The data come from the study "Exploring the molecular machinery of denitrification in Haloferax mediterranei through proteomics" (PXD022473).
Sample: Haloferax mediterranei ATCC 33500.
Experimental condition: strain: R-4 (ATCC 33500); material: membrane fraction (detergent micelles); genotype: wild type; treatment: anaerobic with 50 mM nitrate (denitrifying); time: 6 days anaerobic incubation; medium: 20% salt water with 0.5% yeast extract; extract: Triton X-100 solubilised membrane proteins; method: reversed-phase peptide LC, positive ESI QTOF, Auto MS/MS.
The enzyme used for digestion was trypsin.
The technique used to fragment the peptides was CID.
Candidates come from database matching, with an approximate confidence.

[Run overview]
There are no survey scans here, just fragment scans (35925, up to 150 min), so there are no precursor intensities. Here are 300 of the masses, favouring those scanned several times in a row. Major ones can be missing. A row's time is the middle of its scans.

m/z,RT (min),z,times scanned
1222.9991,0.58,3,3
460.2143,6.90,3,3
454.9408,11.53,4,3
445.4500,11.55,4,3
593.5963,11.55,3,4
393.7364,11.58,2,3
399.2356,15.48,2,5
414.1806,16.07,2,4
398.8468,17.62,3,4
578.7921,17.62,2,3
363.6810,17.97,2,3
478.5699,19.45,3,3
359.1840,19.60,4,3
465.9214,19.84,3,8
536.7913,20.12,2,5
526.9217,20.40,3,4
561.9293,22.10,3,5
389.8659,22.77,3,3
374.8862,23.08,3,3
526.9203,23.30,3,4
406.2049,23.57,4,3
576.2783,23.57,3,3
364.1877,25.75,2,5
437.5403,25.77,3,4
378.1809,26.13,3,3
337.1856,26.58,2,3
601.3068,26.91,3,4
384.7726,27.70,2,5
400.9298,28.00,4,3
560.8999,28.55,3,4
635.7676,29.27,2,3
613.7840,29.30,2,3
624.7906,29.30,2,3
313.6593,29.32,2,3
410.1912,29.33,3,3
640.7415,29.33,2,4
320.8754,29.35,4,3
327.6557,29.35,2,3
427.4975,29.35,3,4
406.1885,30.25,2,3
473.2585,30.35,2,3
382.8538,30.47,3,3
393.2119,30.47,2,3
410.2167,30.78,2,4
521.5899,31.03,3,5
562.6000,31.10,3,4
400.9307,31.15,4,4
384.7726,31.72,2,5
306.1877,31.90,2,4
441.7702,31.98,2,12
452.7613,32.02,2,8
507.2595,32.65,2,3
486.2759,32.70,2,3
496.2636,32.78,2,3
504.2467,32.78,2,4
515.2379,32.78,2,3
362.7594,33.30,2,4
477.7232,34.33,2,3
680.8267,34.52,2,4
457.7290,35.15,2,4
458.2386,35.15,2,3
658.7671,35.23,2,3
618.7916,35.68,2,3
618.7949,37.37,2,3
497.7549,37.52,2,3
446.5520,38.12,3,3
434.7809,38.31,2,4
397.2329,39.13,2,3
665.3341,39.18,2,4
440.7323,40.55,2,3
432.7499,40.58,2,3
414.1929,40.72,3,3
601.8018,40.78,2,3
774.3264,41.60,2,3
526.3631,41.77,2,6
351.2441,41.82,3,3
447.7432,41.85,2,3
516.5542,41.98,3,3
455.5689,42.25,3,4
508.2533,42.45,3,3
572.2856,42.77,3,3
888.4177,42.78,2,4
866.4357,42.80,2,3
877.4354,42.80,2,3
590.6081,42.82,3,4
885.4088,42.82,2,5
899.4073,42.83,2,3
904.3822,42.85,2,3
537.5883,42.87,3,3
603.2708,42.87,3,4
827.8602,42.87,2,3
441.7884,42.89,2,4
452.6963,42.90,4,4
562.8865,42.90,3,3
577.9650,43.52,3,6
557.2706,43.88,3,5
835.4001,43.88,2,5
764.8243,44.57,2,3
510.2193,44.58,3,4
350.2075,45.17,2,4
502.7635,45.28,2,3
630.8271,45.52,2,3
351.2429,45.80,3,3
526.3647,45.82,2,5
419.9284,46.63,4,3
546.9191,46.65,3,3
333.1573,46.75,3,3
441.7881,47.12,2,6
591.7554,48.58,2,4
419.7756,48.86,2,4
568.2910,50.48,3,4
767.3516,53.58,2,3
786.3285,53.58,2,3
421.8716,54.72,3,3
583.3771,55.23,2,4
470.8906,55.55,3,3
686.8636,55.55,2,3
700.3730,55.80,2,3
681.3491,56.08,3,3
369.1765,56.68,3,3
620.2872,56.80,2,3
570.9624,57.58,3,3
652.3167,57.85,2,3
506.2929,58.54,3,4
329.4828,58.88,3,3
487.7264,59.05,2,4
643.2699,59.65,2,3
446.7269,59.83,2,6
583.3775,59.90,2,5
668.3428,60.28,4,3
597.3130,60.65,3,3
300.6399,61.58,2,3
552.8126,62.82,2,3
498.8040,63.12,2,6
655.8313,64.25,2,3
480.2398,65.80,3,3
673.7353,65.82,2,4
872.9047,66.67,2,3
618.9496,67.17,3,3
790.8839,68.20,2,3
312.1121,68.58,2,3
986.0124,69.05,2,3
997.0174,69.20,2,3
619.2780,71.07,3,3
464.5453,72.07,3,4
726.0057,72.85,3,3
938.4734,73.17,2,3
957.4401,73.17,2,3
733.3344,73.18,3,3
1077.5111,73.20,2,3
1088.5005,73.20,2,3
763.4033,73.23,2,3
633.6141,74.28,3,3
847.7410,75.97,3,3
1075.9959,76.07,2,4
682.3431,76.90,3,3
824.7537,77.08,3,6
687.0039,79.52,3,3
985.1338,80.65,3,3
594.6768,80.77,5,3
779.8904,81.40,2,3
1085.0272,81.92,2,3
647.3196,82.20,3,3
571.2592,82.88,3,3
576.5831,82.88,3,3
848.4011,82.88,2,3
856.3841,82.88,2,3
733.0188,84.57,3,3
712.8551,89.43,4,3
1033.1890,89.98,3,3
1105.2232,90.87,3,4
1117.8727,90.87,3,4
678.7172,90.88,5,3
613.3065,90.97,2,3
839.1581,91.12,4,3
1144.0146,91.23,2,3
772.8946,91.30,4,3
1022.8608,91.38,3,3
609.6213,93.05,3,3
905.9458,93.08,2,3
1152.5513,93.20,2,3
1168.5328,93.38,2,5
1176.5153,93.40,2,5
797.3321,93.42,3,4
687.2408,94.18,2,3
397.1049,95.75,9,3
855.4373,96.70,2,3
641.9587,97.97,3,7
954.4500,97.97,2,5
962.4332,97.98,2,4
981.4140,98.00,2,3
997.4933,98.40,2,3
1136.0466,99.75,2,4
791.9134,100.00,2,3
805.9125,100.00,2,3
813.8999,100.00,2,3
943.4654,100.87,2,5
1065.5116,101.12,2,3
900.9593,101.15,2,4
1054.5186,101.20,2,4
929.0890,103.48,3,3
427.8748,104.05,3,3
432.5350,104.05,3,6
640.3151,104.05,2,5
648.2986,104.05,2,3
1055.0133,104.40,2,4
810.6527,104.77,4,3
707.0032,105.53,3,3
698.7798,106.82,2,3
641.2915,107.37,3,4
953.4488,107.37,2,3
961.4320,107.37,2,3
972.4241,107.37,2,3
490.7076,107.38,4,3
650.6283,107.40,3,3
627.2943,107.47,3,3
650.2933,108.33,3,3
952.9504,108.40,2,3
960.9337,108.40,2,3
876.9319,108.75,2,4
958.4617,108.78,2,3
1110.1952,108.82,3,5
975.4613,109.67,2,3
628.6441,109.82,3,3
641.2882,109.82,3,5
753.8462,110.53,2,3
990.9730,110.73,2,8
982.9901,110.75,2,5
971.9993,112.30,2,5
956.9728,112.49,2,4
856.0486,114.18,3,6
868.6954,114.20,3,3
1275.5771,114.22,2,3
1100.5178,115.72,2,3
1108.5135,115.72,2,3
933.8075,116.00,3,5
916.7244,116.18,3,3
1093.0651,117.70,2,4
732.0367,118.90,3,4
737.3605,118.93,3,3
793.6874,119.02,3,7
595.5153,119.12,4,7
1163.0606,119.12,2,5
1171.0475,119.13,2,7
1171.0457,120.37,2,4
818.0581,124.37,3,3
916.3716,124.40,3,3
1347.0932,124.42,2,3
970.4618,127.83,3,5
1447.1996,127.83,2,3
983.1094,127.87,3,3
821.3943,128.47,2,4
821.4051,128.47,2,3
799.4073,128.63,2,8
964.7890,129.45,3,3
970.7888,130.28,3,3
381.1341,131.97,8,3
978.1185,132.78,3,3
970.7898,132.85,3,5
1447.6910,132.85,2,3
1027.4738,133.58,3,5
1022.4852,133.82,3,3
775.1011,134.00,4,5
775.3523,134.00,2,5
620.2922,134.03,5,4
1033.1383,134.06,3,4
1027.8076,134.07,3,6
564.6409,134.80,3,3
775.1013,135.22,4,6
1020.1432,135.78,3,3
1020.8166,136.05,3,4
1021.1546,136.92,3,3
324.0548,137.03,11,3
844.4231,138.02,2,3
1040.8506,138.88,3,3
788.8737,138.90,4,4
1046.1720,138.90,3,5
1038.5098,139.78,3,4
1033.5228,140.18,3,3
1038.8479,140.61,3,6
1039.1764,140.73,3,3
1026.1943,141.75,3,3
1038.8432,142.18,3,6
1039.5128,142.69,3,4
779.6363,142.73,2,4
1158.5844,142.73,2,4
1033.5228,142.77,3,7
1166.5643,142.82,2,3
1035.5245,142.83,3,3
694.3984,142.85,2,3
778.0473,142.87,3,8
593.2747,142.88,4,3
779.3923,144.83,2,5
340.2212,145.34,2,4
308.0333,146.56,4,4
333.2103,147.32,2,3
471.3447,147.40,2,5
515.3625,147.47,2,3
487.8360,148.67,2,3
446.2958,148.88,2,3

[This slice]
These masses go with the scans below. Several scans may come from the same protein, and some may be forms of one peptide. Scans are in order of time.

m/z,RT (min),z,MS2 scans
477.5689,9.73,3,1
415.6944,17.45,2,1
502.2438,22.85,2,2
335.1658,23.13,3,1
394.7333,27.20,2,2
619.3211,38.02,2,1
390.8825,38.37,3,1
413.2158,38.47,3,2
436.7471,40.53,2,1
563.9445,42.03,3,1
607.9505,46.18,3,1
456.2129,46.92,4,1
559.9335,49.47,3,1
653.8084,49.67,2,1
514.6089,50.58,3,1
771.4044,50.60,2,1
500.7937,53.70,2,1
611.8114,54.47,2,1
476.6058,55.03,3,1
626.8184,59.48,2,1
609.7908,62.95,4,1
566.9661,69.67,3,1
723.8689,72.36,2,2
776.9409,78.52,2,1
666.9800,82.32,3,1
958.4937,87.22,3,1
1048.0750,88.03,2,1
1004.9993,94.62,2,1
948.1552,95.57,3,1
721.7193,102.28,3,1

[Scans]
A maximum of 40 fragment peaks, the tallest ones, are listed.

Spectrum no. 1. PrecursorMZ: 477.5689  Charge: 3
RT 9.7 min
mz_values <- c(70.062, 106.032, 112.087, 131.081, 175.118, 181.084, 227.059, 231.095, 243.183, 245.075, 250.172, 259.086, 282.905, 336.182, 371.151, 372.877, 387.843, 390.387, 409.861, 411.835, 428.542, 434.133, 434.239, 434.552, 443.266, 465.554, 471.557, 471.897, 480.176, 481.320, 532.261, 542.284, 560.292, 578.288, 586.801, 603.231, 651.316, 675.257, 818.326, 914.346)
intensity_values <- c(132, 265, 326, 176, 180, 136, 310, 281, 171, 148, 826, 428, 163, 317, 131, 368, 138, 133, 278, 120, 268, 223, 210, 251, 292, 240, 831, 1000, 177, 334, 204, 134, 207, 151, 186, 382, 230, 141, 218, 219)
Matched peaks:
y1 +R: 175.118
y4^2 +PVK: 250.172
y10^2: 586.801
y11^2 +E: 651.316
y11^3: 434.552
y7-H2O^2: 434.239
y9-H2O^2: 542.284
y10-NH3^2: 578.288
b8-H2O: 914.346
a2: 231.095
precursor-H2O^3: 471.557
precursor-NH3^3: 471.897
internal-ED: 245.075
imm(P): 70.062
imm(R-NH3): 112.087
Ranked matches:
#1 EEASEDRDPVKR (0.90)
From: Electron transfer flavoprotein alpha subunit (etfA1, I3R858)

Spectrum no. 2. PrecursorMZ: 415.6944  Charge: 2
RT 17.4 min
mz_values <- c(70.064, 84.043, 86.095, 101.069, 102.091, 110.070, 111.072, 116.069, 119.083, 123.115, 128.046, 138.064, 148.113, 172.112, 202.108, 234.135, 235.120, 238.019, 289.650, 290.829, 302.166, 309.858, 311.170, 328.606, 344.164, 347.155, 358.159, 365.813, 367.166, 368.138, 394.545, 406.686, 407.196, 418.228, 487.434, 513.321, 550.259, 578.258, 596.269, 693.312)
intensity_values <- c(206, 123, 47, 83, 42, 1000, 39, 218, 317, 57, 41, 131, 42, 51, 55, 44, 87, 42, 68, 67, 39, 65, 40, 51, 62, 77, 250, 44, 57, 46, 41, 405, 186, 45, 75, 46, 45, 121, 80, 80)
Matched peaks:
y1 +P: 116.069
y5: 596.269
y6 +P: 693.312
b2 +HP: 235.120
b5 +DLD: 578.258
b6^2 +H: 358.159
a5: 550.259
precursor-H2O^2: 406.686
imm(P): 70.064
imm(L/I): 86.095
imm(H): 110.070
imm(H) 13C: 111.072
Ranked matches:
#1 HPDLDHP (0.80)
From: Electron transfer flavoprotein alpha subunit (etfA1, I3R858), if the peptide is right

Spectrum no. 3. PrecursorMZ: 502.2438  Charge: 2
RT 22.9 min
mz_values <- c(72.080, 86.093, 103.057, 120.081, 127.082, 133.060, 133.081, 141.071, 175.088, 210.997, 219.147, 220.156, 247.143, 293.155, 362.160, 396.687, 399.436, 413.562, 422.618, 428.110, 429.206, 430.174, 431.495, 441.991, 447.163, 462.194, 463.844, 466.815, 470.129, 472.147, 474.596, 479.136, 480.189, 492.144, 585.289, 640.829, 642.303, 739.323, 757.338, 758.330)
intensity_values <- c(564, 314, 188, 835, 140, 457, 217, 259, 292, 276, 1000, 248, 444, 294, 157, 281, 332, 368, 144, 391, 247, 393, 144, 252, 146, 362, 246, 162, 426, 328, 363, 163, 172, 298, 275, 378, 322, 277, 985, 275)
Matched peaks:
y5: 585.289
y6 +G: 642.303
y7 +D: 757.338
b2 +FV: 247.143
y7-H2O: 739.323
a2: 219.147
imm(V): 72.080
imm(F): 120.081
Ranked matches:
#1 FVDGAAMHR (0.45)
From: 1,2-phenylacetyl-CoA epoxidase subunit A (paaA, I3RB89), if the peptide is right

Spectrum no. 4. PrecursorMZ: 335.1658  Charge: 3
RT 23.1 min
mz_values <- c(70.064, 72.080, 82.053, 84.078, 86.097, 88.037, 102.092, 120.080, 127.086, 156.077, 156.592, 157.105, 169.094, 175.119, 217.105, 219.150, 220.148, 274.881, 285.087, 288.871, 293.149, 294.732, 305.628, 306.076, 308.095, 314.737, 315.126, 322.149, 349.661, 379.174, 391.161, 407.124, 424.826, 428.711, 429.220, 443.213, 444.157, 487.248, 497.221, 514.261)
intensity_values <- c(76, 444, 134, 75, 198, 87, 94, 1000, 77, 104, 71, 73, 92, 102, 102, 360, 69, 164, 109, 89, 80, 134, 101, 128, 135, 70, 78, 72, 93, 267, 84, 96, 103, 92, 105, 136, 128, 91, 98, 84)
Matched peaks:
y1 +R: 175.119
y2^2 +H: 156.592
y3 +M: 443.213
y4 +A: 514.261
y5^2 +A: 293.149
y7^2 +DG: 379.174
y8^2 +V: 428.711
y4-NH3: 497.221
a2: 219.150
imm(V): 72.080
imm(F): 120.080
Ranked matches:
#1 FVDGAAMHR (0.99)
From: 1,2-phenylacetyl-CoA epoxidase subunit A (paaA, I3RB89)

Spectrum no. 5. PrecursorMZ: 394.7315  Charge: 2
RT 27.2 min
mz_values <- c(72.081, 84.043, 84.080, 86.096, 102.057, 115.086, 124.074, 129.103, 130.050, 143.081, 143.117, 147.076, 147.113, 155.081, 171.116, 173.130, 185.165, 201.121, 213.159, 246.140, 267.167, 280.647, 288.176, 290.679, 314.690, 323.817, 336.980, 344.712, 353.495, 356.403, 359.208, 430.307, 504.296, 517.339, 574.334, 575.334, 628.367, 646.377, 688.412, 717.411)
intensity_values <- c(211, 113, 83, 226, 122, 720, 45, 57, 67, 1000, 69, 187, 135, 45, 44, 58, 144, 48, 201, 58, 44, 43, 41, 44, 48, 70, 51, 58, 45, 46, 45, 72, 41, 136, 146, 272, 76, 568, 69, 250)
Matched peaks:
y1 +K: 147.113
y4 +LGI: 430.307
y5 +S: 517.339
y6 +E: 646.377
y7 +A: 717.411
y7^2: 359.208
b2 +AA: 143.081
y1-H2O: 129.103
y6-H2O: 628.367
y6-H2O^2: 314.690
a2: 115.086
imm(E-H2O): 84.043
imm(K-NH3): 84.080
imm(L/I): 86.096
Ranked matches:
#1 AAESLGIK (0.99)
From: 1,2-phenylacetyl-CoA epoxidase subunit A (paaA, I3RB89)

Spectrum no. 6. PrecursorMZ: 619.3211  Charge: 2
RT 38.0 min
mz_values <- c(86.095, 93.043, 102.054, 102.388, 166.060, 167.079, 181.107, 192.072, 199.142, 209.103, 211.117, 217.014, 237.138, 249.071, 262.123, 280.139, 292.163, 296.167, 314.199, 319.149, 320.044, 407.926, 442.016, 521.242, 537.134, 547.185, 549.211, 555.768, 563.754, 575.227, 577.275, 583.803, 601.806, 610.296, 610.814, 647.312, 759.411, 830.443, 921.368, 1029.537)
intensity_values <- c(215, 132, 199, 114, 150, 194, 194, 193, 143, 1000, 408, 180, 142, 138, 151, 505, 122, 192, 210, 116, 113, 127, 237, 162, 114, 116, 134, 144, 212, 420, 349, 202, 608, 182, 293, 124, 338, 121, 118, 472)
Matched peaks:
y6: 759.411
y7 +A: 830.443
y9 +AQ: 1029.537
y10^2 +H: 583.803
b2 +AH: 209.103
b3 +A: 280.139
a2: 181.107
precursor-NH3^2: 610.814
imm(E): 102.054
Ranked matches:
#1 AHAQAAVEWVR (0.90)
From: 1,2-phenylacetyl-CoA epoxidase subunit A (paaA, I3RB89)

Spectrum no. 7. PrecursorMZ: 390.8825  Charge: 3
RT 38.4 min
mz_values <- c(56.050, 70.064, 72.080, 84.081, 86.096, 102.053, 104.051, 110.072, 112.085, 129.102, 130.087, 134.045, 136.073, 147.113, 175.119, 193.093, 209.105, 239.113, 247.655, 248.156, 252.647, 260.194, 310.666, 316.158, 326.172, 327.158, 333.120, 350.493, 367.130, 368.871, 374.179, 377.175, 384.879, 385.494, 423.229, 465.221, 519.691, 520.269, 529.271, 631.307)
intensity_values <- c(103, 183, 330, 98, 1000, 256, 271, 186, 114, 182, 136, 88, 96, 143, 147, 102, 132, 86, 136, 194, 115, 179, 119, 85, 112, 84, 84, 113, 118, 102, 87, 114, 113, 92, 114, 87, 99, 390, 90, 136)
Matched peaks:
y1 +K: 147.113
y2 +I: 260.194
y9^2: 529.271
b4: 423.229
b6^2 +VE: 326.172
y1-H2O: 129.102
y1-NH3: 130.087
y5-H2O: 631.307
y5-H2O^2: 316.158
y9-H2O^2: 520.269
b5-H2O^2: 252.647
internal-HT: 239.113
imm(V): 72.080
imm(K-NH3): 84.081
imm(L/I): 86.096
imm(E): 102.053
imm(M): 104.051
imm(H): 110.072
Ranked matches:
#1 LAHTVEMEIK (0.90)
From: RNB domain-containing ribonuclease (vacB, I3R1H9)

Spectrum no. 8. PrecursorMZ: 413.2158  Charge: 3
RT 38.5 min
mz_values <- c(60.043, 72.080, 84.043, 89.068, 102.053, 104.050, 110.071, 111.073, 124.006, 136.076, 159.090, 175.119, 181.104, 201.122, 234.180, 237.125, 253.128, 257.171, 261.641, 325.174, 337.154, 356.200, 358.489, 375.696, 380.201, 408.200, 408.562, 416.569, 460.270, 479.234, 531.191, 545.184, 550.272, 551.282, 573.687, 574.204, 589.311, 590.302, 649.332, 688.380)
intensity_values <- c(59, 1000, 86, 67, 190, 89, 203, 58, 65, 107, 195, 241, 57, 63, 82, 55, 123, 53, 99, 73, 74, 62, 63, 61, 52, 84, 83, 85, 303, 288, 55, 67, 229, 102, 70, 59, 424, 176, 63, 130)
Matched peaks:
y1 +R: 175.119
y3 +WV: 460.270
y4 +E: 589.311
y5 +V: 688.380
b4: 408.200
b5 +A: 479.234
b6 +A: 550.272
b7 +V: 649.332
b7^2: 325.174
a4: 380.201
imm(V): 72.080
imm(E-H2O): 84.043
imm(H): 110.071
imm(W): 159.090
Ranked matches:
#1 AHAQAAVEWVR (0.90)
From: 1,2-phenylacetyl-CoA epoxidase subunit A (paaA, I3RB89)

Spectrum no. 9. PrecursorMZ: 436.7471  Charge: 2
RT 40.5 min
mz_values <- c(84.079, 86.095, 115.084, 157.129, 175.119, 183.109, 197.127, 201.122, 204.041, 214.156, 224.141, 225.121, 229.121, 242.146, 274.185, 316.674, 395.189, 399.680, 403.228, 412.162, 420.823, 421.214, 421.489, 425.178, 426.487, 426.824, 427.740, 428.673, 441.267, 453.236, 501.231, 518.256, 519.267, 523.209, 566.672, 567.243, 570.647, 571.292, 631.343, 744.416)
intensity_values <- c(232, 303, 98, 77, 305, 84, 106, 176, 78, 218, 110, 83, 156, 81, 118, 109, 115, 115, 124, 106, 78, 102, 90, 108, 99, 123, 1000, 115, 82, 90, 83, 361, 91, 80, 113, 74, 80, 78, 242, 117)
Matched peaks:
y1 +R: 175.119
y2 +V: 274.185
y3 +E: 403.228
y4 +D: 518.256
y5 +L: 631.343
y6 +L: 744.416
b2 +QL: 242.146
y4-NH3: 501.231
b2-H2O: 224.141
b2-NH3: 225.121
b4-NH3: 453.236
a2: 214.156
precursor-H2O^2: 427.740
imm(L/I): 86.095
Ranked matches:
#1 QLLDEVR (0.99)
From: Methionine aminopeptidase (map, I3R7T6)

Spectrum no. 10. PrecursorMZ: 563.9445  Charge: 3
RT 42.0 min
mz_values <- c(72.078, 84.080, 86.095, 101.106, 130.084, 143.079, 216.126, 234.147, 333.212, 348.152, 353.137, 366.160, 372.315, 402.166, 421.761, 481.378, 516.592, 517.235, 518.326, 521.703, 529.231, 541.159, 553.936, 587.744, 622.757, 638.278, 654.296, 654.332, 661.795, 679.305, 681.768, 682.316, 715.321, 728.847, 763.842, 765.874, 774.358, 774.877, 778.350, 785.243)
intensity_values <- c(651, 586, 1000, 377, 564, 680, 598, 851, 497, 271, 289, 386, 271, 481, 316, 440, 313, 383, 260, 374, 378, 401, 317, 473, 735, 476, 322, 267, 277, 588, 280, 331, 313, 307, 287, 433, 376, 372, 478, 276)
Matched peaks: nothing assigned
Ranked matches: no confident match

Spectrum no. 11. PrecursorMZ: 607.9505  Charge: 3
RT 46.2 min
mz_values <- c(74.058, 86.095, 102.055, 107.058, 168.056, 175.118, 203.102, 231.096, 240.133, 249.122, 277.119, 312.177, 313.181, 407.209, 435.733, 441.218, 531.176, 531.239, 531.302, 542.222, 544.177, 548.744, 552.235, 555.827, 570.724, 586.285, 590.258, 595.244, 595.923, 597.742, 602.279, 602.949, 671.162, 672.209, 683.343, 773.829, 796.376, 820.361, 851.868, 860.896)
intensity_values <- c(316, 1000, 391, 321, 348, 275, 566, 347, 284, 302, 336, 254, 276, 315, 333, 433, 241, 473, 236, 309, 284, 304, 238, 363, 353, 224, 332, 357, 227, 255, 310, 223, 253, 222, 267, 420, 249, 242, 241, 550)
Matched peaks:
y1 +R: 175.118
y2 +H: 312.177
y3 +E: 441.218
y5 +EL: 683.343
y13^2: 796.376
y14^2 +E: 860.896
b2 +TE: 231.096
a2: 203.102
precursor-NH3^3: 602.279
imm(T): 74.058
imm(L/I): 86.095
imm(E): 102.055
Ranked matches:
#1 TEGVHEEIEDELEHR (0.90)
From: RNB domain-containing ribonuclease (vacB, I3R1H9)

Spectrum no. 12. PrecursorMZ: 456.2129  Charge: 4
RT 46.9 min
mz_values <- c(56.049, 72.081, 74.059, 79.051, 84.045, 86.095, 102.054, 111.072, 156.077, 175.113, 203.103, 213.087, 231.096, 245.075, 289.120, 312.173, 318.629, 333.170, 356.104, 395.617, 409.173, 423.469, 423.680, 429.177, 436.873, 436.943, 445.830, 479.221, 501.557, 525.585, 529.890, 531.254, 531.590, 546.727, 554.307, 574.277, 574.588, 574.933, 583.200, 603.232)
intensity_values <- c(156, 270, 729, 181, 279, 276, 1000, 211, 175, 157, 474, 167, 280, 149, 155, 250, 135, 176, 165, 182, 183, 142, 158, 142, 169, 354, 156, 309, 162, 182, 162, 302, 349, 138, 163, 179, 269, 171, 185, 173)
Matched peaks:
y2 +HR: 312.173
y4 +LE: 554.307
y11^3: 479.221
y13^3 +GV: 531.254
b2 +TE: 231.096
y5-H2O^2: 333.170
b2-H2O: 213.087
a1: 74.059
a2: 203.103
imm(V): 72.081
imm(E-H2O): 84.045
imm(L/I): 86.095
imm(E): 102.054
y13^3 13C: 531.590
Ranked matches:
#1 TEGVHEEIEDELEHR (0.90)
From: RNB domain-containing ribonuclease (vacB, I3R1H9)

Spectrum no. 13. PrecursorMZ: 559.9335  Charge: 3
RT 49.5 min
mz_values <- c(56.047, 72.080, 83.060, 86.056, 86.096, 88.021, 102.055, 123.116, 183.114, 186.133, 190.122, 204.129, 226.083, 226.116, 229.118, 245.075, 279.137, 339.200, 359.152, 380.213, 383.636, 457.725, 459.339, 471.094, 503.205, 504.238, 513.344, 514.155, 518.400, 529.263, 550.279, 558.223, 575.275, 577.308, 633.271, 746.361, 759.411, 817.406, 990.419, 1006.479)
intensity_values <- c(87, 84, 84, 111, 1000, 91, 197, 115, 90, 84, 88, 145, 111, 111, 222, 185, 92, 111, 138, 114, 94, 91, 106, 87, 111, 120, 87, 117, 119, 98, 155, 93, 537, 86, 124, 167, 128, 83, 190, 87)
Matched peaks:
y5: 504.238
y6 +A: 575.275
y8 +EL: 817.406
b5: 633.271
b6 +L: 746.361
b8 +DE: 990.419
y6-H2O^2: 279.137
imm(L/I): 86.096
imm(E): 102.055
Ranked matches:
#1 TRDEMLDELANGEGK (0.90)
From: 1,2-phenylacetyl-CoA epoxidase subunit A (paaA, I3RB89)

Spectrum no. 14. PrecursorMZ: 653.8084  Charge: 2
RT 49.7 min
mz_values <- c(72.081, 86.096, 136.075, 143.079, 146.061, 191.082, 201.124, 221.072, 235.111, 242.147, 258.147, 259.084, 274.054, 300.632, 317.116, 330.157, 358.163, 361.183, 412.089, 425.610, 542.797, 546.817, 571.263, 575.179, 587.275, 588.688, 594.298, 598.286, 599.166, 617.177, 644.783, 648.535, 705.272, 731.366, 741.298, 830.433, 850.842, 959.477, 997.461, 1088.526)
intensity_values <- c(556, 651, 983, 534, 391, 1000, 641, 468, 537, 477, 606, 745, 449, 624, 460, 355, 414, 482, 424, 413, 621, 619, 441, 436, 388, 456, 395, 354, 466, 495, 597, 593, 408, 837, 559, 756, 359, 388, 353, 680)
Matched peaks:
y3 +ADR: 361.183
y6 +EQL: 731.366
y7 +V: 830.433
y8 +E: 959.477
y9 +E: 1088.526
b6: 705.272
a2: 191.082
internal-EEV: 358.163
imm(V): 72.081
imm(L/I): 86.096
Ranked matches:
#1 SMEEVEQLADR (0.90)
From: ABC transporter ATP-binding protein (abcA, I3R3B0)

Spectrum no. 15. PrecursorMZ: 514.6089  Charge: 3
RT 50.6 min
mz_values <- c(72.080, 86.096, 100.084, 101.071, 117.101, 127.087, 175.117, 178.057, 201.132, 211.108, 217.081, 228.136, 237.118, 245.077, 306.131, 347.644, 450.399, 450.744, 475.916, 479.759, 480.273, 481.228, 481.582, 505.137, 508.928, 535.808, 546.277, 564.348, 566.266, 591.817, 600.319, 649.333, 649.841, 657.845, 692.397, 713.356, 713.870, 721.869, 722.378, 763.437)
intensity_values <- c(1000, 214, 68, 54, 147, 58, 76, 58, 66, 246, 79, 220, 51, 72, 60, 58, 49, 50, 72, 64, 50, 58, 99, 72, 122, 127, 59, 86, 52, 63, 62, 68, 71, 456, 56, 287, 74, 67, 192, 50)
Matched peaks:
y1 +R: 175.117
y4 +LLY: 564.348
y5 +Q: 692.397
y6 +A: 763.437
y9^2 +IGH: 535.808
y10^2 +E: 600.319
y11^2 +D: 657.845
y12^2 +Q: 721.869
y12^3: 481.582
b2 +VQ: 228.136
b10^2: 546.277
y10-NH3^2: 591.817
y11-NH3^2: 649.333
y12-NH3^2: 713.356
b2-NH3: 211.108
b9-NH3^2: 481.228
precursor-NH3^3: 508.928
internal-DE-CO: 217.081
internal-DE: 245.077
imm(V): 72.080
imm(L/I): 86.096
imm(Q): 101.071
Ranked matches:
#1 VQDEIGHAQLLYR (0.99)
From: 1,2-phenylacetyl-CoA epoxidase subunit A (paaA, I3RB89)

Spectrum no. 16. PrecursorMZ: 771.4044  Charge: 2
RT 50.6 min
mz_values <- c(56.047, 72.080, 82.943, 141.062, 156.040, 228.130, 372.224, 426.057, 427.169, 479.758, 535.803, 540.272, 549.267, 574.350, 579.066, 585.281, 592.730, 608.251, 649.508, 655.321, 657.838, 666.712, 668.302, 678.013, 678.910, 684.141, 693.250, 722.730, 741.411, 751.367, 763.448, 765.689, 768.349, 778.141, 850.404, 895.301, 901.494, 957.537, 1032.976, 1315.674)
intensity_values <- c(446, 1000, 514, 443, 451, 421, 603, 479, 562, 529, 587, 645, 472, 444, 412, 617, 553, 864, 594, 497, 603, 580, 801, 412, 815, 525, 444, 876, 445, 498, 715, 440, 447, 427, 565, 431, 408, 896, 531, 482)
Same neutral mass as scan 15, in a different charge state and at about the same time. Recurring here: scan 15's b2, y6, y9^2 and y11^2.
Matched peaks:
y6: 763.448
y8 +GH: 957.537
y9^2 +I: 535.803
y11^2 +DE: 657.838
b2 +VQ: 228.130
b5 +DEI: 585.281
b8 +GHA: 850.404
imm(V): 72.080
Ranked matches:
#1 VQDEIGHAQLLYR (0.90)
From: 1,2-phenylacetyl-CoA epoxidase subunit A (paaA, I3RB89)

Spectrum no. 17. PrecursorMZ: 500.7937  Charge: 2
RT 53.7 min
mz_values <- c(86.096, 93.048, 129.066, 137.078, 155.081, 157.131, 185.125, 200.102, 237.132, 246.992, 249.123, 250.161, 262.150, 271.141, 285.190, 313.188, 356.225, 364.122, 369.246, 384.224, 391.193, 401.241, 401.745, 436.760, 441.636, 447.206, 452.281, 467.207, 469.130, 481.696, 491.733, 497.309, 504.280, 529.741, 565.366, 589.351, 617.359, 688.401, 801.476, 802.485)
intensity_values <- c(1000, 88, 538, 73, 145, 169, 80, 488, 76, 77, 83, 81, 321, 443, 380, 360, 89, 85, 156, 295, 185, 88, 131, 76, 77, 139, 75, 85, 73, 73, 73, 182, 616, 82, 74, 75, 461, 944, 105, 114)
Matched peaks:
y2 +SR: 262.150
y3 +E: 391.193
y4 +I: 504.280
y5 +L: 617.359
y6 +A: 688.401
y7 +I: 801.476
y7^2: 401.241
y8^2 +A: 436.760
b2 +AG: 129.066
b3 +A: 200.102
b4 +I: 313.188
b5 +A: 384.224
b6 +L: 497.309
a4: 285.190
internal-AIAL: 369.246
imm(L/I): 86.096
Ranked matches:
#1 AGAIALIESR (0.99)
From: Electron transfer flavoprotein alpha subunit (etfA1, I3R858)

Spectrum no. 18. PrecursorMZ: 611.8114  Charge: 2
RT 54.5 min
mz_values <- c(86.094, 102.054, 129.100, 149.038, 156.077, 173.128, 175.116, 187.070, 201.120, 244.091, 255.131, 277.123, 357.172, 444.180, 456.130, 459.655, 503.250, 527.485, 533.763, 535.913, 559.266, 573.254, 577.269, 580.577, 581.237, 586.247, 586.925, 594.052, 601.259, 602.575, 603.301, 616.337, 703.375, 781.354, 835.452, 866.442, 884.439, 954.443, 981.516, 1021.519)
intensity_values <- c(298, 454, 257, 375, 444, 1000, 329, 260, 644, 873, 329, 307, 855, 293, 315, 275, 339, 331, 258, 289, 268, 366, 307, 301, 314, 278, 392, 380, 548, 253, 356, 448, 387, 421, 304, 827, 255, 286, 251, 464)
Matched peaks:
y1 +R: 175.116
y4 +VND: 503.250
y5 +L: 616.337
y6 +S: 703.375
y7 +Y: 866.442
b2 +NE: 244.091
b3 +I: 357.172
precursor-NH3^2: 603.301
imm(L/I): 86.094
imm(E): 102.054
Ranked matches:
#1 NEIYSLVNDR (0.99)
From: Methionine aminopeptidase (map, I3R7T6)

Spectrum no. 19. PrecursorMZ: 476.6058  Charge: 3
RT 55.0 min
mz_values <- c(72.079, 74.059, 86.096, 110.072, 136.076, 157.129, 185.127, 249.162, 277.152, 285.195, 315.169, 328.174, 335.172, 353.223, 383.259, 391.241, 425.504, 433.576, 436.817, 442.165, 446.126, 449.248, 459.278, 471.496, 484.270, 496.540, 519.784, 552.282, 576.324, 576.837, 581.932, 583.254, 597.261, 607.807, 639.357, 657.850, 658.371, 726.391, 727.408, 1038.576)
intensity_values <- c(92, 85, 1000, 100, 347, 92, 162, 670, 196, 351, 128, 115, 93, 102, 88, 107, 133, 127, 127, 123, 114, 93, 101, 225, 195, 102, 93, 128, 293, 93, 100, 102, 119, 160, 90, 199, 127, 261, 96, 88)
Matched peaks:
y1^2 +K: 74.059
y6: 639.357
y7 +S: 726.391
y10^2 +AGI: 484.270
y11 +A: 1038.576
y11^2: 519.784
y12^2 +I: 576.324
y13^2 +Y: 657.850
b2 +LY: 277.152
a2: 249.162
internal-IA: 185.127
imm(V): 72.079
imm(L/I): 86.096
imm(H): 110.072
imm(Y): 136.076
Ranked matches:
#1 LYIAAGISGAVQHK (0.99)
From: Electron transfer flavoprotein alpha subunit (etfA1, I3R858)

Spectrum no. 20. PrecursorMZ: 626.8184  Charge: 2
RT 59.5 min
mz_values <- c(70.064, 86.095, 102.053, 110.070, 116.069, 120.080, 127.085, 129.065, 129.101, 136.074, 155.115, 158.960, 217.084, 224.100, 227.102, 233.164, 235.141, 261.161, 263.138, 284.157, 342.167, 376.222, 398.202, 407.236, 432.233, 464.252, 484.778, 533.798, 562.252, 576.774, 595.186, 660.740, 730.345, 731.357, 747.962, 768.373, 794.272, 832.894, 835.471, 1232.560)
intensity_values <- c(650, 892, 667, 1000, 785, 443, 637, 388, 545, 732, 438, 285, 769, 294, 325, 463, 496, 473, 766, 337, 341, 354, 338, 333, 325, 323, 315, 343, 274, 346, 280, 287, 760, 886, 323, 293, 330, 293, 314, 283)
Matched peaks:
y5: 562.252
y7 +PA: 730.345
b2 +YV: 263.138
b3 +L: 376.222
a2: 235.141
imm(P): 70.064
imm(L/I): 86.095
imm(F): 120.080
imm(Y): 136.074
Ranked matches:
#1 YVLFPATNN(+0.98)GR (0.35)
#2 YVLFPATN(+0.98)NGR (0.10)
From: Electron transfer flavoprotein alpha subunit (etfA1, I3R858), if the peptide is right

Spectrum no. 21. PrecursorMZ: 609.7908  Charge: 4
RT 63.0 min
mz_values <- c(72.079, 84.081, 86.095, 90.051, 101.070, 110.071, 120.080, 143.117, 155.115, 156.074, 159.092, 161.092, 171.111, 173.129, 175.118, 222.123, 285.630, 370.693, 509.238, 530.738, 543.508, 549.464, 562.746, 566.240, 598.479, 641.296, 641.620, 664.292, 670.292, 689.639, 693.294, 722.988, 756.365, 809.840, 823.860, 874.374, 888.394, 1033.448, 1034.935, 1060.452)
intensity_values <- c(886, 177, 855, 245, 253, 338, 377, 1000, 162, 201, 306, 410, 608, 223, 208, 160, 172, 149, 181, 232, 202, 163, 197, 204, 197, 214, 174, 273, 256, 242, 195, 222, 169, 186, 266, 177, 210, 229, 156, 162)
Matched peaks:
y1 +R: 175.118
y4^2 +HEE: 285.630
y10^2: 664.292
y13^2 +FDG: 823.860
y15^3 +FQ: 641.296
y16^3 +S: 670.292
y17^2 +G: 1033.448
y18^3 +T: 722.988
b2 +GI: 171.111
a2: 143.117
imm(V): 72.079
imm(L/I): 86.095
imm(Q): 101.070
imm(H): 110.071
imm(F): 120.080
Ranked matches:
#1 GIVTGSFQFDGHVEQYTHEER (0.90)
From: Electron transfer flavoprotein alpha subunit (etfA1, I3R858)

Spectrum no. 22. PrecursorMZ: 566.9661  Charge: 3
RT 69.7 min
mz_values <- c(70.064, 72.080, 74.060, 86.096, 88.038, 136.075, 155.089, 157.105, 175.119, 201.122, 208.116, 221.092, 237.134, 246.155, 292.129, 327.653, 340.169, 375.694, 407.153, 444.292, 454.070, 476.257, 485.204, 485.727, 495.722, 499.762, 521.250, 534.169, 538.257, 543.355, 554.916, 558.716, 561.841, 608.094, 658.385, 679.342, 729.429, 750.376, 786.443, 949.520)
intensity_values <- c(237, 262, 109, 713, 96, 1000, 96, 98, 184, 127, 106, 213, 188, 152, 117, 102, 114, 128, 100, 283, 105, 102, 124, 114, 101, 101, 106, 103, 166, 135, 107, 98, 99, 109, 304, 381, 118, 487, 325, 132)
Matched peaks:
y1 +R: 175.119
y2 +A: 246.155
y4 +VV: 444.292
y5 +V: 543.355
y6 +D: 658.385
y7 +A: 729.429
y8 +G: 786.443
y9 +Y: 949.520
b2 +HV: 237.134
b6: 679.342
b6^2: 340.169
b7 +A: 750.376
b7^2: 375.694
b9^2 +YG: 485.727
b10^2 +A: 521.250
internal-YG: 221.092
internal-AYG: 292.129
internal-YGAD: 407.153
imm(V): 72.080
imm(L/I): 86.096
imm(D): 88.038
imm(Y): 136.075
Ranked matches:
#1 HVDDVIAYGADVVVAR (0.99)
From: Electron transfer flavoprotein alpha subunit (etfA1, I3R858)

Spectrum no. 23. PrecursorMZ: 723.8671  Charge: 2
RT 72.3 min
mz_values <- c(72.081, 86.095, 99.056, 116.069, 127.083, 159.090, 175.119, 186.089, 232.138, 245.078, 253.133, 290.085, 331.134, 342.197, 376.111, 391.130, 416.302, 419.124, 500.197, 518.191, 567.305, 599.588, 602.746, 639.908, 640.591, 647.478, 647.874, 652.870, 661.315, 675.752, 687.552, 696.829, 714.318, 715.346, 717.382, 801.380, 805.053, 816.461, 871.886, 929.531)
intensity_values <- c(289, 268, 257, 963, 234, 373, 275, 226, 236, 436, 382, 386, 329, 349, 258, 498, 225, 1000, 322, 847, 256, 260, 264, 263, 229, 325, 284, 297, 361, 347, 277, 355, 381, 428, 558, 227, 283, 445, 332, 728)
Matched peaks:
y3 +LRK: 416.302
y6 +ADD: 717.382
y7 +V: 816.461
y8 +L: 929.531
b2 +(+43.01)-MD: 290.085
b3 +E: 419.124
b4 +V: 518.191
b7 +LVA: 801.380
a3: 391.130
precursor-NH3^2: 715.346
imm(V): 72.081
imm(L/I): 86.095
Ranked matches:
#1 (+43.01)-MDEVLVADDLRK (0.75)
From: ABC transporter ATP-binding protein (abcA, I3R3B0), if the peptide is right

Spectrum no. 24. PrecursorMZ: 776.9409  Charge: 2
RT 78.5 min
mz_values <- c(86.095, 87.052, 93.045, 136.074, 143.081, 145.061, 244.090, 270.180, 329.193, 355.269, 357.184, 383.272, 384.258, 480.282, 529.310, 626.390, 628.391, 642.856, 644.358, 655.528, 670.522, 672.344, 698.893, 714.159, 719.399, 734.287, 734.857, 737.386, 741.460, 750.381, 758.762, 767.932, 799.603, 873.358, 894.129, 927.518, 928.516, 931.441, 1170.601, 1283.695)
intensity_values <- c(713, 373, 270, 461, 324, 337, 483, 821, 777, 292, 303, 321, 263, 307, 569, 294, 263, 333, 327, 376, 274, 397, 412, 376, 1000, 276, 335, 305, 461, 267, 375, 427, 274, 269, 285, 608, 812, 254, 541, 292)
Matched peaks:
y3 +GRP: 329.193
y5 +TV: 529.310
y7 +LV: 741.460
y9 +GE: 927.518
y11 +NE: 1170.601
y12 +L: 1283.695
y13^2 +L: 698.893
b3 +VGL: 270.180
b4 +L: 383.272
b14^2: 719.399
b5-NH3: 480.282
a4: 355.269
precursor-H2O^2: 767.932
internal-NE: 244.090
imm(L/I): 86.095
Ranked matches:
#1 VGLLNEGELVTVGRP (0.99)
From: ABC transporter ATP-binding protein (abcA, I3R3B0)

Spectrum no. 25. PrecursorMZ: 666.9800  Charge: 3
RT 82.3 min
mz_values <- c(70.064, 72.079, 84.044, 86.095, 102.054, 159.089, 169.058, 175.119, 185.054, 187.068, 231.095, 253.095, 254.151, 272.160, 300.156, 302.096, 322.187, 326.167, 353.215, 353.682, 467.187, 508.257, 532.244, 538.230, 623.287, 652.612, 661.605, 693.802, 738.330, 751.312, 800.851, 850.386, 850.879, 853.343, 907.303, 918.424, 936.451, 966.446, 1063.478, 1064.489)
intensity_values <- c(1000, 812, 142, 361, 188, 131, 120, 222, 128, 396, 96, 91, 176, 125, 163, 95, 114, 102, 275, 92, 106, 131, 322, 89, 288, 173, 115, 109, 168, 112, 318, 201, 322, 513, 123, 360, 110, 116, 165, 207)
Matched peaks:
y1 +R: 175.119
y2 +F: 322.187
y3 +W: 508.257
y4 +D: 623.287
y5 +D: 738.330
y6 +D: 853.343
y7 +L: 966.446
y8 +P: 1063.478
y8^2: 532.244
y11^2 +HDA: 693.802
y12^2 +D: 751.312
y13^2 +V: 800.851
y14^2 +V: 850.386
b2 +EG: 187.068
b3 +L: 300.156
b9: 936.451
b2-H2O: 169.058
b9-H2O: 918.424
a1: 102.054
a3: 272.160
internal-PLD: 326.167
internal-VDHD: 467.187
imm(P): 70.064
imm(V): 72.079
imm(E-H2O): 84.044
imm(L/I): 86.095
y8 13C: 1064.489
Ranked matches:
#1 EGLVVDHDAPLDDDWFR (0.99)
From: Electron transfer flavoprotein alpha subunit (etfA1, I3R858)

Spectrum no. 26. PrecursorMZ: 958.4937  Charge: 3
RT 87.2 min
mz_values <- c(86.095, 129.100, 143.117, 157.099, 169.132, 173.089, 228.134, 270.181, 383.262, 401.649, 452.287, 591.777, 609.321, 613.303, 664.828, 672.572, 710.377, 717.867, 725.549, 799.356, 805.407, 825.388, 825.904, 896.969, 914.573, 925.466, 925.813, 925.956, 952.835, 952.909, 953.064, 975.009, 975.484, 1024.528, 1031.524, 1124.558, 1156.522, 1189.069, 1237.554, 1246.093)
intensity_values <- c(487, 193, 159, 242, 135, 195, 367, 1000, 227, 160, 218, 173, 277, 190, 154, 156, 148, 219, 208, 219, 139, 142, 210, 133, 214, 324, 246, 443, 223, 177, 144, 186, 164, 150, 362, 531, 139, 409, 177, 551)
Matched peaks:
y15^2: 825.388
y17^2 +TV: 925.466
y18^2 +V: 975.009
y19^2 +L: 1031.524
y21^2 +GE: 1124.558
y22^2 +E: 1189.069
y23^2 +N: 1246.093
b2 +VG: 157.099
b3 +L: 270.181
b4 +L: 383.262
b6-NH3: 609.321
a2: 129.100
precursor-NH3^3: 952.835
internal-LN: 228.134
imm(L/I): 86.095
Ranked matches:
#1 VGLLNEGELVTVGRPDQLVSEYGGESR (0.90)
From: ABC transporter ATP-binding protein (abcA, I3R3B0)

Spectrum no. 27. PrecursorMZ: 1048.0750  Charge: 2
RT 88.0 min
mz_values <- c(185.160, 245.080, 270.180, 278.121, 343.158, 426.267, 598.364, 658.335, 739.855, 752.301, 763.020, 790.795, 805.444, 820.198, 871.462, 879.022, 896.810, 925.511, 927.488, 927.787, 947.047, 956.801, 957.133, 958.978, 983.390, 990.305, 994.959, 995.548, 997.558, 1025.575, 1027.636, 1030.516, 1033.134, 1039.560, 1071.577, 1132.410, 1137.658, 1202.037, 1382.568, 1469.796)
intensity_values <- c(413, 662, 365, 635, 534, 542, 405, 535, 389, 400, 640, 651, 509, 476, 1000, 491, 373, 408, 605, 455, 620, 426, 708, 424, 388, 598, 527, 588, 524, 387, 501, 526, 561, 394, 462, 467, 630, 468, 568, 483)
Compared with scan 24, the neutral mass is about 542.27 Da heavier. Recurring here: that scan's b3. Moved by the same mass: that scan's y3 to 871.462 (y8 here), y5 to 1071.577 (y10 here), y9 to 1469.796 (y14 here).
Matched peaks:
y6: 658.335
y8 +GR: 871.462
y10 +TV: 1071.577
y14: 1469.796
b3 +VGL: 270.180
b9: 925.511
b19^2: 995.548
precursor-NH3^2: 1039.560
Ranked matches:
#1 VGLLNEGELVTVGRPDQLVS (0.85)
From: ABC transporter ATP-binding protein (abcA, I3R3B0)

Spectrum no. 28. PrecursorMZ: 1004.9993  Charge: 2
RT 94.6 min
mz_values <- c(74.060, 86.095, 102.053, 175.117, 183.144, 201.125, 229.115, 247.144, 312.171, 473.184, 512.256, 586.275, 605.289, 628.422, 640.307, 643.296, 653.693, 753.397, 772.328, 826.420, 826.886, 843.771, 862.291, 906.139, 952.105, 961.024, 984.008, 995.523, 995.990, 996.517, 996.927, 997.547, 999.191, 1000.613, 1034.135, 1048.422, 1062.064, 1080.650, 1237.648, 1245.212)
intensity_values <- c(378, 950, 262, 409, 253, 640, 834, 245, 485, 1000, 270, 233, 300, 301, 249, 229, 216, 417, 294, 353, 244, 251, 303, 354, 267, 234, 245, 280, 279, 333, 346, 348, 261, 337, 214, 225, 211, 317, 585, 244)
Matched peaks:
y1 +R: 175.117
y4 +AEH: 512.256
y5 +Q: 640.307
y6 +L: 753.397
y8 +EI: 995.523
y10 +LE: 1237.648
y14^2: 826.420
b2 +DI: 229.115
b4 +ED: 473.184
b5 +L: 586.275
b6 +G: 643.296
b7 +E: 772.328
a2: 201.125
precursor-H2O^2: 995.990
imm(L/I): 86.095
y8 13C: 996.517
Ranked matches:
#1 DIEDLGELEEILQAEHR (0.99)
From: Electron transfer flavoprotein alpha subunit (etfA1, I3R858)

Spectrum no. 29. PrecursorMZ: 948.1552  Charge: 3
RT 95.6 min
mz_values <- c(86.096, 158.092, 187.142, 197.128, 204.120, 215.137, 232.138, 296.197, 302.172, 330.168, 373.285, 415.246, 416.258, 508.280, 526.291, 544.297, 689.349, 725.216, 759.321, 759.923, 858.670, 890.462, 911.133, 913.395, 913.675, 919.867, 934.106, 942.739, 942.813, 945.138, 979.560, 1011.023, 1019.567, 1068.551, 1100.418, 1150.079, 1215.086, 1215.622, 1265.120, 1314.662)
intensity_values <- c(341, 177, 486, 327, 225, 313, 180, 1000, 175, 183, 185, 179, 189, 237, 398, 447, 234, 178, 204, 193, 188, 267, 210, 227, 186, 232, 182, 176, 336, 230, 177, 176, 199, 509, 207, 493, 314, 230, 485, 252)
Matched peaks:
y2 +GR: 232.138
y9: 979.560
y17^2: 890.462
y19^2 +QL: 1011.023
y20^2 +D: 1068.551
y21^2 +Y: 1150.079
y23^2 +TE: 1265.120
y24^2 +V: 1314.662
b2 +IT: 215.137
b5 +VTE: 544.297
y1-NH3: 158.092
y10-NH3: 1019.567
y15-NH3^2: 759.923
b2-H2O: 197.128
b3-H2O: 296.197
b5-H2O: 526.291
b6-H2O: 689.349
a2: 187.142
internal-TVT: 302.172
imm(L/I): 86.096
Ranked matches:
#1 ITVTEYDQLDEGIDLTGHEVIVAVGR (0.90)
From: Electron transfer flavoprotein alpha subunit (etfA1, I3R858)

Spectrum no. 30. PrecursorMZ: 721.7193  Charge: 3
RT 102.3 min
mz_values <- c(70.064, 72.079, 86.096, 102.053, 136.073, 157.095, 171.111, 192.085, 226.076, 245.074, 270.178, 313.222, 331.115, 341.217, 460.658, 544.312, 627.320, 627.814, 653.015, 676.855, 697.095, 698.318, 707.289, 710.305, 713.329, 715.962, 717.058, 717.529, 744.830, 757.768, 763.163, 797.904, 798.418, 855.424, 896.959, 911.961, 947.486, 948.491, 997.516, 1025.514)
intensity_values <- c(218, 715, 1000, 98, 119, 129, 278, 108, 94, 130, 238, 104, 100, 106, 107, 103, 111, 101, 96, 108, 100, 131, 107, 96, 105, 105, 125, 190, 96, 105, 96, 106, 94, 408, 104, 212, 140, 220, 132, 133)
Matched peaks:
y9: 997.516
y12^2 +ANA: 627.320
y13^2 +V: 676.855
y15^2 +EL: 797.904
y16^2 +D: 855.424
y17^2 +I: 911.961
y18^2 +A: 947.486
y20^2 +GV: 1025.514
b2 +IG: 171.111
b3 +V: 270.178
b4 +A: 341.217
a4: 313.222
internal-GV: 157.095
internal-DE: 245.074
imm(V): 72.079
imm(L/I): 86.096
Ranked matches:
#1 IGVAIDELVANALEHGGETVR (0.90)
From: histidine kinase (atoS, I3RAY5)

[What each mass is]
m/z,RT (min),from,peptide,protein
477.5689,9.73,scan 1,EEASEDRDPVKR,etfA1
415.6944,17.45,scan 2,HPDLDHP (uncertain),"etfA1, if the peptide is right"
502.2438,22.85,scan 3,FVDGAAMHR (only a guess),"paaA, if the peptide is right"
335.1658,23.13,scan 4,FVDGAAMHR,paaA
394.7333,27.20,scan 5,AAESLGIK,paaA
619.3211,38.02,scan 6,AHAQAAVEWVR,paaA
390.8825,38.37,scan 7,LAHTVEMEIK,vacB
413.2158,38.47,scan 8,AHAQAAVEWVR,paaA
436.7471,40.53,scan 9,QLLDEVR,map
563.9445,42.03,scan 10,unknown,-
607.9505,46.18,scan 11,TEGVHEEIEDELEHR,vacB
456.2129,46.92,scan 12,TEGVHEEIEDELEHR,vacB
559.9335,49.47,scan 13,TRDEMLDELANGEGK,paaA
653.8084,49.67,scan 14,SMEEVEQLADR,abcA
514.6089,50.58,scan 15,VQDEIGHAQLLYR,paaA
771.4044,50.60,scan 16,VQDEIGHAQLLYR,paaA
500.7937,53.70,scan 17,AGAIALIESR,etfA1
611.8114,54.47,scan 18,NEIYSLVNDR,map
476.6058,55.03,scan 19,LYIAAGISGAVQHK,etfA1
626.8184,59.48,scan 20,YVLFPATNN(+0.98)GR (only a guess),"etfA1, if the peptide is right"
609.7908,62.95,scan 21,GIVTGSFQFDGHVEQYTHEER,etfA1
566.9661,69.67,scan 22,HVDDVIAYGADVVVAR,etfA1
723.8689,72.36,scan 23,(+43.01)-MDEVLVADDLRK (uncertain),"abcA, if the peptide is right"
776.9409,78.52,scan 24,VGLLNEGELVTVGRP,abcA
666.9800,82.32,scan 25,EGLVVDHDAPLDDDWFR,etfA1
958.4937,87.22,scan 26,VGLLNEGELVTVGRPDQLVSEYGGESR,abcA
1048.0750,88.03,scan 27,VGLLNEGELVTVGRPDQLVS,abcA
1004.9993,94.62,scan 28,DIEDLGELEEILQAEHR,etfA1
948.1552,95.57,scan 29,ITVTEYDQLDEGIDLTGHEVIVAVGR,etfA1
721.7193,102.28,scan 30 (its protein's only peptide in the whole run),IGVAIDELVANALEHGGETVR,atoS (rests on one peptide)

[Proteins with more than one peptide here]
- Scans 1, 17, 19, 21, 22, 25, 28 and 29: 8 peptides of Electron transfer flavoprotein alpha subunit (etfA1, I3R858). These scans cover residues 20-36, 41-50, 97-108, 213-228, 380-422, 452-472 and 485-498 of its 594 residues. Scans 2 and 20 may belong here too.
- Scans 4, 5, 6, 8, 13, 15 and 16: 5 peptides of 1,2-phenylacetyl-CoA epoxidase subunit A (paaA, I3RB89). These scans cover residues 67-102, 123-131 and 285-295 of its 314 residues. Scan 3 may belong here too.
- Scans 7, 11 and 12: 2 peptides of RNB domain-containing ribonuclease (vacB, I3R1H9). These scans cover residues 57-71 and 161-170 of its 439 residues.
- Scans 9 and 18: 2 peptides of Methionine aminopeptidase (map, I3R7T6). These scans cover residues 208-217 and 226-232 of its 296 residues.
- Scans 14, 24, 26 and 27: 4 peptides of ABC transporter ATP-binding protein (abcA, I3R3B0). These scans cover residues 186-223 of its 313 residues. Scan 23 may belong here too.